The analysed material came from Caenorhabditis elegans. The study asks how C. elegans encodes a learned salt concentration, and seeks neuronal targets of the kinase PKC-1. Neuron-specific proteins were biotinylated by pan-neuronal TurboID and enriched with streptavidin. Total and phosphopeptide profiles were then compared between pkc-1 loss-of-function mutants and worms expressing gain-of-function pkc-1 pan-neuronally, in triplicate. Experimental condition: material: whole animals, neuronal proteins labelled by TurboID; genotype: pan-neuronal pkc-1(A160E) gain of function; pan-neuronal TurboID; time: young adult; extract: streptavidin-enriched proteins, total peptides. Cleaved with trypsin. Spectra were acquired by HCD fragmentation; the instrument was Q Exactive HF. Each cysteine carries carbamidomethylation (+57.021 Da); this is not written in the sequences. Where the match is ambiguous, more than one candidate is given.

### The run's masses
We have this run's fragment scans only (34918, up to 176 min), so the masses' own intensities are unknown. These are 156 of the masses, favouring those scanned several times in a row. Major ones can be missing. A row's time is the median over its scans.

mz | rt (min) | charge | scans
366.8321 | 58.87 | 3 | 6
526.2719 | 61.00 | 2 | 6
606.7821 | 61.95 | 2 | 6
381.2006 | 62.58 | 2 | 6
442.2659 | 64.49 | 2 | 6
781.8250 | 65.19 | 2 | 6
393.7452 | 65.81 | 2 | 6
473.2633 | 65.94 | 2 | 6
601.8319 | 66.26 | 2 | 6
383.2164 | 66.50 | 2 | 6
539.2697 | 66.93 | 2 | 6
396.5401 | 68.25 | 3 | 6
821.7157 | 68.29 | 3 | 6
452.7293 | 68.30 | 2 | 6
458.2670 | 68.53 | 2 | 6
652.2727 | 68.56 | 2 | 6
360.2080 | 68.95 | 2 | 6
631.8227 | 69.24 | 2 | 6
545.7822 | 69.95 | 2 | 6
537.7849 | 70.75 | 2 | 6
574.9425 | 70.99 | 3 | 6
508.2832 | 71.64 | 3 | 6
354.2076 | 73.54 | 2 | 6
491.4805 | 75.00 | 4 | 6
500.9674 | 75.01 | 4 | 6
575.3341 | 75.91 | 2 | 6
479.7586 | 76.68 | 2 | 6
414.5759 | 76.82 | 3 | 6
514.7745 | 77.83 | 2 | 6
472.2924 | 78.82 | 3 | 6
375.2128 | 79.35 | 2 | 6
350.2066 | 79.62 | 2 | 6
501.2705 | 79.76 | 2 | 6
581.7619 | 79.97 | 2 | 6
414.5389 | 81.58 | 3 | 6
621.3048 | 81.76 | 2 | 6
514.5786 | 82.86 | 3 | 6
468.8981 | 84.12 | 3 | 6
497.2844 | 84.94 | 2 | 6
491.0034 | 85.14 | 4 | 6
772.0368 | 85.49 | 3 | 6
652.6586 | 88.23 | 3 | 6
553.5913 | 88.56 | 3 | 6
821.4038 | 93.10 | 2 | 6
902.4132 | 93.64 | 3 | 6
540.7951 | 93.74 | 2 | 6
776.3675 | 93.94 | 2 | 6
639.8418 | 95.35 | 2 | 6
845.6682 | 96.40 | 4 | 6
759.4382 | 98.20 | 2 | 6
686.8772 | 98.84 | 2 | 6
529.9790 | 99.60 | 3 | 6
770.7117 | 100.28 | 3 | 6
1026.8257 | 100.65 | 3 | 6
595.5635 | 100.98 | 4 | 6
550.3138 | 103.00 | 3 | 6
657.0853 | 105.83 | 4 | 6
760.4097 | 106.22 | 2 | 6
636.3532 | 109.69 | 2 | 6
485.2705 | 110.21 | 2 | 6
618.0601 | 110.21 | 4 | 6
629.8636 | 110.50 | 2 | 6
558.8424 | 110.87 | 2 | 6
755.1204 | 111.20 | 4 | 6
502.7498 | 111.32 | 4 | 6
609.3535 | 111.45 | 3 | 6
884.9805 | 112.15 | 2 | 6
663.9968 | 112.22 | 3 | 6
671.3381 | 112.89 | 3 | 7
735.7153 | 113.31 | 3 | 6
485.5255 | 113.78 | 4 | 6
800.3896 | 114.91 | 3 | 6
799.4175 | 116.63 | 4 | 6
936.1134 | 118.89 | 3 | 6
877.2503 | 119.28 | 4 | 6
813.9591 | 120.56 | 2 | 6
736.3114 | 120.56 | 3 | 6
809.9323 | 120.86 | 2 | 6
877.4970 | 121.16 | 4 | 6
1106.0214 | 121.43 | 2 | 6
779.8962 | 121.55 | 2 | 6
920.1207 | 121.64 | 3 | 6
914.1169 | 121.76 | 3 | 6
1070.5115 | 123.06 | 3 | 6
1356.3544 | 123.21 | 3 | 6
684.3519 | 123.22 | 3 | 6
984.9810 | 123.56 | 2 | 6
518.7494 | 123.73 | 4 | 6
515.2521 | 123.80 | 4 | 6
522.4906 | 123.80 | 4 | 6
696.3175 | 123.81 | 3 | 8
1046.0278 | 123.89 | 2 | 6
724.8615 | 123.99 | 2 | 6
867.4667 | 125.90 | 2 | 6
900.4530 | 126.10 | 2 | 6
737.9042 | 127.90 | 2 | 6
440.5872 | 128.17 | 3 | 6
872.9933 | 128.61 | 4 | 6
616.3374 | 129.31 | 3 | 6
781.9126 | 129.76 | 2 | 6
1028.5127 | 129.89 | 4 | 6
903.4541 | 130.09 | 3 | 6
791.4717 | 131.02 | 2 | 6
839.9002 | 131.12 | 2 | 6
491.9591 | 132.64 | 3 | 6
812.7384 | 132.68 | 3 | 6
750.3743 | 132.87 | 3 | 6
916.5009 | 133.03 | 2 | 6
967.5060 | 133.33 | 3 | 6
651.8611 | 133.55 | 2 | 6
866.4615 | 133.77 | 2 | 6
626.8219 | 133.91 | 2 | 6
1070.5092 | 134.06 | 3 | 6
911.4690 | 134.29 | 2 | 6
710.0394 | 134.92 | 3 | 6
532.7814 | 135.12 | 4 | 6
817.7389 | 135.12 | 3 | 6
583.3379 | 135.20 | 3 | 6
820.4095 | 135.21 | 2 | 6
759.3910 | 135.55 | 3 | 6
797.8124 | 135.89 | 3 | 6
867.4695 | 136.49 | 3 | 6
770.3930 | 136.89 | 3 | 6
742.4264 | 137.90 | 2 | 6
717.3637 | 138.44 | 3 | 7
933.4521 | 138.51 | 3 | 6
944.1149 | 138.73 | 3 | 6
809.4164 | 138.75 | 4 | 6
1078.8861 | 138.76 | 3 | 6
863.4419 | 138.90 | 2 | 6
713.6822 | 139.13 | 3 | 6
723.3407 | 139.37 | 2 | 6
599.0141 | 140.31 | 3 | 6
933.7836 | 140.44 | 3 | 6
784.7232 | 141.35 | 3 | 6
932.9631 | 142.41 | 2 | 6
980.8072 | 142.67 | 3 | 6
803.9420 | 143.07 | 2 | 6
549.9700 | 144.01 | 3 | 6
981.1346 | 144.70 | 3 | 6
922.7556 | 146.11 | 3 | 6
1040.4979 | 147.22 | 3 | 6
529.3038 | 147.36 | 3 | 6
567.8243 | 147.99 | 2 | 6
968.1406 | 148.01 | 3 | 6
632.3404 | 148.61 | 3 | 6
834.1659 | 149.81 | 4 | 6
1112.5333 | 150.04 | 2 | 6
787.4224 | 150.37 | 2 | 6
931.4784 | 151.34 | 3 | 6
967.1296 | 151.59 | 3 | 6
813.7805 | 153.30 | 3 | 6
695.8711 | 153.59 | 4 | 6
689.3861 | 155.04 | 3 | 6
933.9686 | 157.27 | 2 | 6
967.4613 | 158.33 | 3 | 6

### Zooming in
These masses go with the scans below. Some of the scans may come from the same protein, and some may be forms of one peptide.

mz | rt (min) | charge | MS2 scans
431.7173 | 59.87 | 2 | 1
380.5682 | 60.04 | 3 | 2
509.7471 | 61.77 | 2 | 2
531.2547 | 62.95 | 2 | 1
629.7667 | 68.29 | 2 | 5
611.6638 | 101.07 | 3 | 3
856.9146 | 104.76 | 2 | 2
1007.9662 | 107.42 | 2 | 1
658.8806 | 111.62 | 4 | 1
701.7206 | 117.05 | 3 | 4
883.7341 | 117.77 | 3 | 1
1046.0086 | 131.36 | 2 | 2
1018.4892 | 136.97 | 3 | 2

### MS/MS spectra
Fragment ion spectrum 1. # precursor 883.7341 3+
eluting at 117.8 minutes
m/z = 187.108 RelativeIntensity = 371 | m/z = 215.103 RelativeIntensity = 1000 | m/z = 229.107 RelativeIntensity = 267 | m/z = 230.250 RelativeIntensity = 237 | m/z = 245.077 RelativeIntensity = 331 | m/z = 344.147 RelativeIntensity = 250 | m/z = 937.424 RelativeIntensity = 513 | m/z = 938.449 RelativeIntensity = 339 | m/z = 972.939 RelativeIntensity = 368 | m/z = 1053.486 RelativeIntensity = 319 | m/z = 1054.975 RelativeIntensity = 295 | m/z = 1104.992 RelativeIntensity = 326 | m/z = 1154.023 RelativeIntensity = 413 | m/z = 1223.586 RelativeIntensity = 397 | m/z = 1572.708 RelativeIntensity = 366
Fragment annotation: 215.103 = b2+ | 937.424 = y16++ | 1223.586 = y10+ | 187.108 = a2+ | 972.939 = y17++ | 1572.708 = y13+ | 938.449 = y7+ | 245.077 = int. DE | 1104.992 = y19++ | 1053.486 = y8+ | 344.147 = b3+
Proposed peptide: VDEPTYADSVSDFGLDFETEREK
Estimated confidence: probable, 90%

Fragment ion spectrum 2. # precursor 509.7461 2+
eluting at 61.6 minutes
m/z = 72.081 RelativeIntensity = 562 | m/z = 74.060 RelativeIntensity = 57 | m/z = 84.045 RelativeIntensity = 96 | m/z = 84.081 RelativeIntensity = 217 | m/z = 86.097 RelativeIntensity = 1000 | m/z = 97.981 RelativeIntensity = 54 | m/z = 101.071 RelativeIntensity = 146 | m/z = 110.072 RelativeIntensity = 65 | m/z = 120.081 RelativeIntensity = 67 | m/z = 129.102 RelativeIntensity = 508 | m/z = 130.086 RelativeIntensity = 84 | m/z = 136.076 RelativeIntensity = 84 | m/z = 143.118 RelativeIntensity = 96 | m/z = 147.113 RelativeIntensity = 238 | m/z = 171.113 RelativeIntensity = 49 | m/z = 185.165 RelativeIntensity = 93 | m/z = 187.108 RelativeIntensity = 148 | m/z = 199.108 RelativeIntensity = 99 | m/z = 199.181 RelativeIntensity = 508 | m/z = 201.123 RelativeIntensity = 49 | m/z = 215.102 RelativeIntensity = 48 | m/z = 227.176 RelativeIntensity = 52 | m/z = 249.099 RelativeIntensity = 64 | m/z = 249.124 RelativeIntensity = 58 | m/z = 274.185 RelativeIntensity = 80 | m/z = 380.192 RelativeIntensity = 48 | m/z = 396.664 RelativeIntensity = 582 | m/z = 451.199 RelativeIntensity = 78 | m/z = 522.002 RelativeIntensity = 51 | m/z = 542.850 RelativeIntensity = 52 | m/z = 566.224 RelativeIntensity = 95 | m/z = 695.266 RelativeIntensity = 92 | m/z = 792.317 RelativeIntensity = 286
Fragment annotation: 86.097 = imm(L/I) | 396.664 = y7++ | 199.181 = a2+ | 129.102 = y1-H2O+ | 792.317 = y7+ | 147.113 = y1+ | 84.081 = imm(K-NH3) | 84.045 = imm(E-H2O) | 566.224 = y5+ | 695.266 = y6+ | 130.086 = y1-NH3+ | 451.199 = y4+ | 227.176 = b2+
Proposed peptide: LIPEDSGCK
Estimated confidence: secure, 99%

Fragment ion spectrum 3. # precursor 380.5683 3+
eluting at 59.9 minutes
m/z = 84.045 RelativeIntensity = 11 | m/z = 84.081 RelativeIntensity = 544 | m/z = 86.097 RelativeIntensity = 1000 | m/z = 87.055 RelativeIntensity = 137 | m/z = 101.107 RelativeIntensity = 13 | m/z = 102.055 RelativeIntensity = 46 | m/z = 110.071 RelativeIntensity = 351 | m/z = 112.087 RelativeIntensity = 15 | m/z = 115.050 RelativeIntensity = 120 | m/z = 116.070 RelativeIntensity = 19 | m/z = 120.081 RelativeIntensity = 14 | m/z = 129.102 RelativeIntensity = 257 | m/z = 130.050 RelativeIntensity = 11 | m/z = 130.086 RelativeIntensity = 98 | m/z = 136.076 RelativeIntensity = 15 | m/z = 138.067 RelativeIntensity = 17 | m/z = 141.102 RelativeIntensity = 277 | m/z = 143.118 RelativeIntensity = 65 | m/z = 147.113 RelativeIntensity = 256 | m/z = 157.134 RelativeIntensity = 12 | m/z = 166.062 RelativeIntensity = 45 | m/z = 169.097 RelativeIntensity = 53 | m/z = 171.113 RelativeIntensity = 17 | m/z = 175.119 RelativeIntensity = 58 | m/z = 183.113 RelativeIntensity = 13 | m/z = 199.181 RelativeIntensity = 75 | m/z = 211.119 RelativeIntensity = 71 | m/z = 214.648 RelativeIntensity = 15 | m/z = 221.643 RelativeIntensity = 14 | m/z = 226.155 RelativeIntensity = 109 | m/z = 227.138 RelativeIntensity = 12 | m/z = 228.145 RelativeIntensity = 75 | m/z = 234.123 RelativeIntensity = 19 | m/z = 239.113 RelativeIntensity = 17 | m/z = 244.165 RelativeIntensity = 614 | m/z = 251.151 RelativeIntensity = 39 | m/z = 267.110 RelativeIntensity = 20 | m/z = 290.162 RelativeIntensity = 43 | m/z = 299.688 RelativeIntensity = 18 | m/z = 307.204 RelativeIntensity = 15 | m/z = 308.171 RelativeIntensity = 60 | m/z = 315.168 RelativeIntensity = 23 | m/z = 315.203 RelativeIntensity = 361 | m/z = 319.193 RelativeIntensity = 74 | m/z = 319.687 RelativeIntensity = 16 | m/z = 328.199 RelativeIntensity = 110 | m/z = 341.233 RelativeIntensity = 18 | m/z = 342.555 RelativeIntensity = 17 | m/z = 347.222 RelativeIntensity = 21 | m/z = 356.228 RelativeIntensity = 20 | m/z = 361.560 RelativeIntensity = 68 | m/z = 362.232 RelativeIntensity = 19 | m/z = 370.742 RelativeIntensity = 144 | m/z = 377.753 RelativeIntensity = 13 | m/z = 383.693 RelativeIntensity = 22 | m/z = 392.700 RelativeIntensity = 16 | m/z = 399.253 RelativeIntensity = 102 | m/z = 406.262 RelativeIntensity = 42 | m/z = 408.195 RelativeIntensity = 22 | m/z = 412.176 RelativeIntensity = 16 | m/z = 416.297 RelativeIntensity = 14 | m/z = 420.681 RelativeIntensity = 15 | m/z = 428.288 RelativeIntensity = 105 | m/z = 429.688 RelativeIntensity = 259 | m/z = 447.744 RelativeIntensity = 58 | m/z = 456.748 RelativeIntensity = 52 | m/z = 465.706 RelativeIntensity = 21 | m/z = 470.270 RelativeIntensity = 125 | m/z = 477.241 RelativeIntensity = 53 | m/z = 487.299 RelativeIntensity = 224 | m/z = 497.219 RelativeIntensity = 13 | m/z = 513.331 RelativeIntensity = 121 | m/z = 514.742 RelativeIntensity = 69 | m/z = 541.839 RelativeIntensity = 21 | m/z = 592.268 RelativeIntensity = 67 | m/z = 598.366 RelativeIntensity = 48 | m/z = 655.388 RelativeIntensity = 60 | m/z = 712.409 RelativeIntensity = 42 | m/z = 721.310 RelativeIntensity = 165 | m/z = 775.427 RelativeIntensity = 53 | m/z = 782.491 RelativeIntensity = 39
Fragment annotation: 86.097 = imm(L/I) | 244.165 = y2+ | 84.081 = imm(K-NH3) | 129.102 = y1-H2O+ | 147.113 = y1+ | 87.055 = imm(N) | 226.155 = y2-H2O+ | 428.288 = y4+ | 130.086 = y1-NH3+ | 102.055 = imm(E) | 712.409 = b6+ | 341.233 = b3+ | 214.648 = y4++ | 112.087 = imm(R-NH3) | 101.107 = imm(K) | 227.138 = y2-NH3+ | 84.045 = imm(E-H2O)
Proposed peptide: IRANKEALPK
Estimated confidence: outside chance, 35%

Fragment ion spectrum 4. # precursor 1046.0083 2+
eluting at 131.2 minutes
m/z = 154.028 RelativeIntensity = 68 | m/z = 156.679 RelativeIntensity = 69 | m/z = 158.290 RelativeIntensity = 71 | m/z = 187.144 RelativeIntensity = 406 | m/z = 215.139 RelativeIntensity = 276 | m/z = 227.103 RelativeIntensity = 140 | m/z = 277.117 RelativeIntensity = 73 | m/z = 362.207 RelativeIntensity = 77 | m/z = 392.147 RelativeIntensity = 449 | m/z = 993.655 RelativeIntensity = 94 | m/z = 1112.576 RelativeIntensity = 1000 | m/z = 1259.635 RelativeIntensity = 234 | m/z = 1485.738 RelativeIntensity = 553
Fragment annotation: 1112.576 = y10+ | 1485.738 = y13+ | 392.147 = int. FED | 187.144 = a2+ | 215.139 = b2+ | 1259.635 = y11+ | 227.103 = int. PE | 362.207 = b3+ | 277.117 = int. FE
Proposed peptide: TLFEDPEFPATAASLYYR
Estimated confidence: probable, 90%

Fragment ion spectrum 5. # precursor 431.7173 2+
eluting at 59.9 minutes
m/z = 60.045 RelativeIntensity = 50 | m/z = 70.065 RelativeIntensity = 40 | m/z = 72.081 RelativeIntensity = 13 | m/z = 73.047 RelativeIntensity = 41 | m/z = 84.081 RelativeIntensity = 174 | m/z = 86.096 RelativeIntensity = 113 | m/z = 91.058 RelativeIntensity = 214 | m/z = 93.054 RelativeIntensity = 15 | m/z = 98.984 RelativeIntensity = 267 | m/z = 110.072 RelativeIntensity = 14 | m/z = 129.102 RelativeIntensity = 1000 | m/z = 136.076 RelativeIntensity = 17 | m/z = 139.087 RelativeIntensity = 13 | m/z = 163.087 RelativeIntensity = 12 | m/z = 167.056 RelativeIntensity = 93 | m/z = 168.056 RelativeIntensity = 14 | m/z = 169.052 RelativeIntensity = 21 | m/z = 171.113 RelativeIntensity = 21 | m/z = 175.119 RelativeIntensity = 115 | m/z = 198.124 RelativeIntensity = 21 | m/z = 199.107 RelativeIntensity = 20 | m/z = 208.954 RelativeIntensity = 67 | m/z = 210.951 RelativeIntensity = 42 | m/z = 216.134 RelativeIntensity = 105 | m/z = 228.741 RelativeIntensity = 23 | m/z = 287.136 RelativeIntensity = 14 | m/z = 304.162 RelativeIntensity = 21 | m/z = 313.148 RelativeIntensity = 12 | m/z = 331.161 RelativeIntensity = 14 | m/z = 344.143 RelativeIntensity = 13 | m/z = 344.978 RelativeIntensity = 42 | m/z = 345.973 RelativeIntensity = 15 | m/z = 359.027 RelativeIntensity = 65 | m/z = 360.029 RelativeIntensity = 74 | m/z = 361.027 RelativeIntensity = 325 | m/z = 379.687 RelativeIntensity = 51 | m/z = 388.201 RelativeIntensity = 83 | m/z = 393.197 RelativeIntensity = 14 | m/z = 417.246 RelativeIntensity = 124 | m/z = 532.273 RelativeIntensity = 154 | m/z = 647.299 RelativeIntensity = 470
Fragment annotation: 647.299 = y5+ | 532.273 = y4+ | 417.246 = y3+ | 175.119 = y1+ | 86.096 = imm(L/I) | 304.162 = y2+ | 287.136 = y2-NH3+ | 344.143 = int. DDL
Proposed peptide: LTDDLER via the M+1 peak
Estimated confidence: probable, 85%

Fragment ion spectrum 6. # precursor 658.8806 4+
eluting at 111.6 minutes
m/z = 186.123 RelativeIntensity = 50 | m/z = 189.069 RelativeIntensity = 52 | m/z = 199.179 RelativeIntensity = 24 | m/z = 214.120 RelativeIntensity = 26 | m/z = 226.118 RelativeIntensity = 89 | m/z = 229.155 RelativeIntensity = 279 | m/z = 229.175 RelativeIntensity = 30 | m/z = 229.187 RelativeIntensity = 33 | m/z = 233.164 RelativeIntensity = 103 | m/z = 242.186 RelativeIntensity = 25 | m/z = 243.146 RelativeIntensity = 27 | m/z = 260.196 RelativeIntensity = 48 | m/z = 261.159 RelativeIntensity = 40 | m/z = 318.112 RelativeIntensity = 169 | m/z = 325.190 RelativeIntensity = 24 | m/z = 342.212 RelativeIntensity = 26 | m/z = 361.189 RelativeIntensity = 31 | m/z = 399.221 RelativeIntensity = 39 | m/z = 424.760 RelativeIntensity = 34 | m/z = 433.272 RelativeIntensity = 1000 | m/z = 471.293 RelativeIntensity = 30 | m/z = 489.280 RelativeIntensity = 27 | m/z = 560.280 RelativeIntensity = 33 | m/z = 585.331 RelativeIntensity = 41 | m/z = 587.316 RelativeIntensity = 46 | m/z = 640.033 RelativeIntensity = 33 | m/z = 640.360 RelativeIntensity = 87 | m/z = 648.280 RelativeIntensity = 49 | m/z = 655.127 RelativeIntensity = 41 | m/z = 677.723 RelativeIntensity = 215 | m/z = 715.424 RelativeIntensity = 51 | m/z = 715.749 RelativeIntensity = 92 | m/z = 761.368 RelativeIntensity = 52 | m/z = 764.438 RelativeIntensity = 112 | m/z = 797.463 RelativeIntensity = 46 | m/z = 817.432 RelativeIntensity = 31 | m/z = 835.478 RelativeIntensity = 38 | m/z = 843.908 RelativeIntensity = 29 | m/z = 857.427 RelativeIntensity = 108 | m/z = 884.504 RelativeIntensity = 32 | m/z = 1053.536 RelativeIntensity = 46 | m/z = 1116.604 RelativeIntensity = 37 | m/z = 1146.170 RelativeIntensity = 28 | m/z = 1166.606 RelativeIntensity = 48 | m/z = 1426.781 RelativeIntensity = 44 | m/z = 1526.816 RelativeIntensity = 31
Fragment annotation: 433.272 = y8++ | 677.723 = y19+++ | 764.438 = y21+++ | 233.164 = int. FI-CO | 226.118 = b2-NH3+ | 715.424 = y20+++ | 186.123 = int. NV-CO | 797.463 = y22+++ | 1426.781 = b13+ | 585.331 = b5-NH3+ | 261.159 = int. FI | 835.478 = y23+++ | 424.760 = y8-NH3++ | 640.033 = y18+++ | 884.504 = b16++ | 361.189 = int. NVF | 1146.170 = y21++ | 489.280 = b4+ | 243.146 = b2+ | 214.120 = int. NV | 342.212 = b3+ | 325.190 = b3-NH3+
Proposed peptide: KNVFIIGATNRPDIIDPAVLRPGR
Estimated confidence: probable, 90%

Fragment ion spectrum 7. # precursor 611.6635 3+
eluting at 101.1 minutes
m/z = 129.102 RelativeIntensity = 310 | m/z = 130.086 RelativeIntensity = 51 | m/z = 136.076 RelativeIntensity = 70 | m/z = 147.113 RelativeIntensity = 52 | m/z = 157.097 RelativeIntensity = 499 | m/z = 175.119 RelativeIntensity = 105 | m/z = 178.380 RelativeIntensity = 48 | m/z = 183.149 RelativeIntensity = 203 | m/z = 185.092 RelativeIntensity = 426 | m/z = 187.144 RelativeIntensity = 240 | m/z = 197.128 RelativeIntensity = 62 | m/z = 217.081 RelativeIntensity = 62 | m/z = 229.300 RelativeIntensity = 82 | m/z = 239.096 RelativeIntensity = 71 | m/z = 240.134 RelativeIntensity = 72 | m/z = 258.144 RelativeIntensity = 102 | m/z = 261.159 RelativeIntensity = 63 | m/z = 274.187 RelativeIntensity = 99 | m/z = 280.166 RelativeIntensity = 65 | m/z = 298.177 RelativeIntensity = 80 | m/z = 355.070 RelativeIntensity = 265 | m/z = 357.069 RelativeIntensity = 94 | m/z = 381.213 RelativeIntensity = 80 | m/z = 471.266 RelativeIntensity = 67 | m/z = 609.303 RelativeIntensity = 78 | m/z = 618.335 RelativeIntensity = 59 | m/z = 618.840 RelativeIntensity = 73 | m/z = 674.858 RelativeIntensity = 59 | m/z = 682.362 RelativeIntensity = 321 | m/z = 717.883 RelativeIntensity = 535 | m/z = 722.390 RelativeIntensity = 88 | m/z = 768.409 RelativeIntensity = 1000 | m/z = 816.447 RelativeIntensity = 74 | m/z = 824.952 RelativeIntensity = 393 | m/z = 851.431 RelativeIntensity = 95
Fragment annotation: 768.409 = y13++ | 717.883 = y12++ | 157.097 = a2+ | 185.092 = b2+ | 824.952 = y14++ | 682.362 = y11++ | 175.119 = y1+ | 381.213 = b4-H2O+ | 298.177 = b3+ | 816.447 = y14-NH3++ | 618.840 = y10++ M+1 | 471.266 = y8++ | 280.166 = b3-H2O+ | 618.335 = y10++
Proposed peptide: SPLTAQFFSQNRPIAR
Estimated confidence: probable, 90%

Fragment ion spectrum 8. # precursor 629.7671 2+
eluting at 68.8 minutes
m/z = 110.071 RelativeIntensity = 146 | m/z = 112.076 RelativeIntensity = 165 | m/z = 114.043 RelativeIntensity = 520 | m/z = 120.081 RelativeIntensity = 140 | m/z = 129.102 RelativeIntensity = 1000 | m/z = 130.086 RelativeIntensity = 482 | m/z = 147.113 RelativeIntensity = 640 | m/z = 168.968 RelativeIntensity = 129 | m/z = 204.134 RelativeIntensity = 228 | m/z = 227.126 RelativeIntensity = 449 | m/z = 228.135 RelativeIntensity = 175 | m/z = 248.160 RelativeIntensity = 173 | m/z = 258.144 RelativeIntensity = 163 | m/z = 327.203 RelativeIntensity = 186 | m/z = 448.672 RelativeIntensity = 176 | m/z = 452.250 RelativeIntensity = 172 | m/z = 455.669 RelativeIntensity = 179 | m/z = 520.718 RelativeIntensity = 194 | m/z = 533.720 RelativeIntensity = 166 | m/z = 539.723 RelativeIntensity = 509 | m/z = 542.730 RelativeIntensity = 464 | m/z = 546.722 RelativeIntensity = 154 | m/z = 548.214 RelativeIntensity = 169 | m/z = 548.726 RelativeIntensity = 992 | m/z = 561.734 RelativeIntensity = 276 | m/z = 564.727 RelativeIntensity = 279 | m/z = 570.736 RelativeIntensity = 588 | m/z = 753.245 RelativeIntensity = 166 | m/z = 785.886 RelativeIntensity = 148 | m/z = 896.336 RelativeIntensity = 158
Fragment annotation: no ion series assigned
Proposed peptide: unidentified

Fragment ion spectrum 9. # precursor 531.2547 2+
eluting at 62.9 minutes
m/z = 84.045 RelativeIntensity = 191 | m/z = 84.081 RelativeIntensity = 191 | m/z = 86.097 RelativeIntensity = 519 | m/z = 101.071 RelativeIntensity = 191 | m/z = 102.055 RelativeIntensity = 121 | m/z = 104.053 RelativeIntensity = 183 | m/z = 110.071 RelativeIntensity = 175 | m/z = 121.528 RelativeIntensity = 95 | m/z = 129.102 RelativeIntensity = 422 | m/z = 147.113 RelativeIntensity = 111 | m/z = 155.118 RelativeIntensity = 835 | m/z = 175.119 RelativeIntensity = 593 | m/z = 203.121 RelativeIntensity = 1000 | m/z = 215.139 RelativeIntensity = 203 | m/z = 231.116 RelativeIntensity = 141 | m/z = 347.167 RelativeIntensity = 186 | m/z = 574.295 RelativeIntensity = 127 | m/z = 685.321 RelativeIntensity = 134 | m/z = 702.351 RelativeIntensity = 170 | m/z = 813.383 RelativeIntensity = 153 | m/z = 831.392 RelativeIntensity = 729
Fragment annotation: 203.121 = a2+ | 831.392 = y7+ | 175.119 = y1+ | 86.097 = imm(L/I) | 101.071 = imm(Q) | 84.045 = imm(E-H2O) | 347.167 = y3+ | 104.053 = imm(M) | 702.351 = y6+ | 813.383 = y7-H2O+ | 231.116 = b2+ | 685.321 = y6-NH3+ | 574.295 = y5+ | 102.055 = imm(E)
Proposed peptide: VMEQNLGDR
Estimated confidence: secure, 99%

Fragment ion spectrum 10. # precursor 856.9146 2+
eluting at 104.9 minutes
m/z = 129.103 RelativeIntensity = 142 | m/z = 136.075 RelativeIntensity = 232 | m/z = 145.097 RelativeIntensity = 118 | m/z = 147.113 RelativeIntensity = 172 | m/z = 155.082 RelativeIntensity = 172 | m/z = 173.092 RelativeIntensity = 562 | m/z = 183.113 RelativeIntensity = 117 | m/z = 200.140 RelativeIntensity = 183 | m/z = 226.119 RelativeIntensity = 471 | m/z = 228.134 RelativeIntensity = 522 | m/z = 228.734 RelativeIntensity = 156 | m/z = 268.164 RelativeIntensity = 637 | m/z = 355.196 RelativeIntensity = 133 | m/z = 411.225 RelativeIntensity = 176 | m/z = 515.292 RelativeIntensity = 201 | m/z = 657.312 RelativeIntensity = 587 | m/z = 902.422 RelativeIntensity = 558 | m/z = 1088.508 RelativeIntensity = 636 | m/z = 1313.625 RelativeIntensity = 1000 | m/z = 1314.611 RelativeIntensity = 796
Fragment annotation: 1313.625 = y10+ | 268.164 = b3-H2O+ | 1088.508 = y8+ | 657.312 = y10++ | 173.092 = b2+ | 902.422 = y7+ | 228.134 = int. LN | 226.119 = int. PQ | 136.075 = imm(Y) | 200.140 = int. LN-CO | 411.225 = y3+ | 155.082 = b2-H2O+ | 147.113 = y1+ | 129.103 = y1-H2O+ | 145.097 = a2+
Proposed peptide: ATLNPQWNETFTYK
Estimated confidence: probable, 90%

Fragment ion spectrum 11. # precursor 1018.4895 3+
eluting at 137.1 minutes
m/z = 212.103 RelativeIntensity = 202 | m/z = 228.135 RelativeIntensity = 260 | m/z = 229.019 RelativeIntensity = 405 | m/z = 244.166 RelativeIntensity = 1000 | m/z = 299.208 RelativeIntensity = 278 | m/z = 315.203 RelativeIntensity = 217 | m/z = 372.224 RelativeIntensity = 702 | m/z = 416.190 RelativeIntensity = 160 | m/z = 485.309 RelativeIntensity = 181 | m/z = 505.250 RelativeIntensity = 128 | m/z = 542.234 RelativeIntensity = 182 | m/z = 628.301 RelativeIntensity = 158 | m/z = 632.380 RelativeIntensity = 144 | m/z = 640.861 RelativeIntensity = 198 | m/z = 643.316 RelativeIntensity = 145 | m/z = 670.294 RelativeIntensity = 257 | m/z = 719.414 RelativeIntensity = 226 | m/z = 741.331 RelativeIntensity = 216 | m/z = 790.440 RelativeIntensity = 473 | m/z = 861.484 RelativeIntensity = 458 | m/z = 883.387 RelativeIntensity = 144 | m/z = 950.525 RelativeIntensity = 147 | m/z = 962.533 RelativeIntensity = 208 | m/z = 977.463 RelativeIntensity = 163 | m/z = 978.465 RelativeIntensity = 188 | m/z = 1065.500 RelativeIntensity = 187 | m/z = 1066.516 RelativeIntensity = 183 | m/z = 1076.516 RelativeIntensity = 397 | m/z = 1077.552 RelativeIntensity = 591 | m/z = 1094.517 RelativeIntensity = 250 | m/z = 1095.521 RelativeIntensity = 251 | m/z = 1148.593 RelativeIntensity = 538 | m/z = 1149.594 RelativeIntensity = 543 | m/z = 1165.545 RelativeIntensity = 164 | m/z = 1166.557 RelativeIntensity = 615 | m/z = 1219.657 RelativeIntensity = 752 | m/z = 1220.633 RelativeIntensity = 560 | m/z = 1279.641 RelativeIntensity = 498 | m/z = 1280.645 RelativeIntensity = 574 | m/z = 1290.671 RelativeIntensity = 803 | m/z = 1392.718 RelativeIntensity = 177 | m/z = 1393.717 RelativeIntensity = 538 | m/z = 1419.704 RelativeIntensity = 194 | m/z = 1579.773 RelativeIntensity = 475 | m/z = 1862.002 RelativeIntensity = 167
Fragment annotation: 244.166 = y2+ | 1290.671 = y14+ | 372.224 = y4+ | 1077.552 = y11+ | 1149.594 = y12+ M+1 | 1148.593 = y12+ | 790.440 = y8+ | 861.484 = y9+ | 228.135 = b3+ | 670.294 = int. PNSGWQ | 1095.521 = b12+ M+1 | 1094.517 = b12+ | 719.414 = y7+ | 315.203 = y3+ | 962.533 = y10+ | 212.103 = int. PN | 1066.516 = a12+ | 542.234 = int. PNSGW | 485.309 = y5+ | 632.380 = y6+
Proposed peptide: LGGVSSGSYSQAPNSGWQAAADTAASFIGAPK
Estimated confidence: probable, 90%

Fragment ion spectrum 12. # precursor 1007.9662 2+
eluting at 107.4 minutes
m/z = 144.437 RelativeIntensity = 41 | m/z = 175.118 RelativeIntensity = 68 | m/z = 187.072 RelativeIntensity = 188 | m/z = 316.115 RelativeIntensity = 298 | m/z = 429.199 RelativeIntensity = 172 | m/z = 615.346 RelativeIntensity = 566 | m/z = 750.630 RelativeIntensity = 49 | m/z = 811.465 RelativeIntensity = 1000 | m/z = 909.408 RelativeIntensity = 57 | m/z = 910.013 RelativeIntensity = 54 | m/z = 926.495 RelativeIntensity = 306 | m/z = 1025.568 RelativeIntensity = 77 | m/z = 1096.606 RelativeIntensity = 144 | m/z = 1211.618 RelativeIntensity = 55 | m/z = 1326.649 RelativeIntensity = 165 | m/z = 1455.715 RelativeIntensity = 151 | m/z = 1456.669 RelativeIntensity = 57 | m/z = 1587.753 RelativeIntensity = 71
Fragment annotation: 811.465 = y7+ | 615.346 = y5+ | 926.495 = y8+ | 316.115 = b3+ | 187.072 = b2+ | 429.199 = b4+ | 1326.649 = y12+ | 1455.715 = y13+ | 1096.606 = y10+ | 1025.568 = y9+ | 175.118 = y1+ | 1211.618 = y11+
Proposed peptide: GEELMEDDAVDPVPEITR
Estimated confidence: secure, 99%

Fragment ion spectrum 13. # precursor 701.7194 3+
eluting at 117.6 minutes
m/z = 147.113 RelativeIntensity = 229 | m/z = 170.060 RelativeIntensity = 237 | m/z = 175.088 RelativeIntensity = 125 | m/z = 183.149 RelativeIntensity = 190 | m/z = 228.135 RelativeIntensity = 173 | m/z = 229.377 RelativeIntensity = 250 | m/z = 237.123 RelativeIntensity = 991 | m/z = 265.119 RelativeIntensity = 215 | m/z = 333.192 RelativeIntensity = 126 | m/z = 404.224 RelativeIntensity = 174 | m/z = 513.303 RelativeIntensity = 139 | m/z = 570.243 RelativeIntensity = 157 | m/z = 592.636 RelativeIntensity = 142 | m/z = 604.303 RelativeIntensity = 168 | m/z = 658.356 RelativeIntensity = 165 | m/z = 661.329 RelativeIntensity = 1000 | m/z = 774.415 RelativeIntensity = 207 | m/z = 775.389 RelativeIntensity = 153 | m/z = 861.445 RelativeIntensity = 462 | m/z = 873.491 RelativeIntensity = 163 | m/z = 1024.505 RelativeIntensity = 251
Fragment annotation: 661.329 = y7+ | 861.445 = y9+ | 1024.505 = y10+ | 774.415 = y8+ | 404.224 = y4+ | 604.303 = y6+ | 513.303 = b5+
Proposed peptide: GKDVLPIGVSIYSLGAEGTAR
Estimated confidence: probable, 90%

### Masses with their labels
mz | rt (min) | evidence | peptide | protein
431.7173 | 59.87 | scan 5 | LTDDLER via the M+1 peak | -
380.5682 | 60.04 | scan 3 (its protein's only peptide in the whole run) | IRANKEALPK (only a guess) | T20D4.11-like domain-containing protein (M1ZJ49), if the peptide is right (rests on one peptide)
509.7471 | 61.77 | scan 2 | LIPEDSGCK | pkc-2
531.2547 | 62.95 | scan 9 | VMEQNLGDR | lcmt-1
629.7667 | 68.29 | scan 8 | not assigned | -
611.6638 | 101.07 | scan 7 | SPLTAQFFSQNRPIAR | clp-4
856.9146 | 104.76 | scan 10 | ATLNPQWNETFTYK | pkc-2
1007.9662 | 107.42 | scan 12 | GEELMEDDAVDPVPEITR | cdc-48.1
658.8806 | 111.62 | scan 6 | KNVFIIGATNRPDIIDPAVLRPGR | cdc-48.1 (or a close relative)
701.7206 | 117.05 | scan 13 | GKDVLPIGVSIYSLGAEGTAR | clp-4
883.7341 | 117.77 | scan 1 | VDEPTYADSVSDFGLDFETEREK | clp-4
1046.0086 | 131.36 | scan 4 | TLFEDPEFPATAASLYYR | clp-4
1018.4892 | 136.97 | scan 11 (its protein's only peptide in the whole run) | LGGVSSGSYSQAPNSGWQAAADTAASFIGAPK | hrg-7 (rests on one peptide)

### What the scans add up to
- Scans 1, 4, 7 and 13: 4 peptides of Calpain clp-4 (clp-4, Q8IAA9). These scans cover residues 211-233, 239-256 and 629-665 of its 716 residues.
- Scans 2 and 10: 2 peptides of Protein kinase C-like 2 (pkc-2, P90980). These scans cover residues 202-210 and 220-233 of its 682 residues.
- Scans 6 and 12: 2 peptides of Transitional endoplasmic reticulum ATPase homolog 1 (cdc-48.1, P54811). These scans cover residues 622-645 and 727-744 of its 809 residues. 1 of the peptides could also come from a close relative.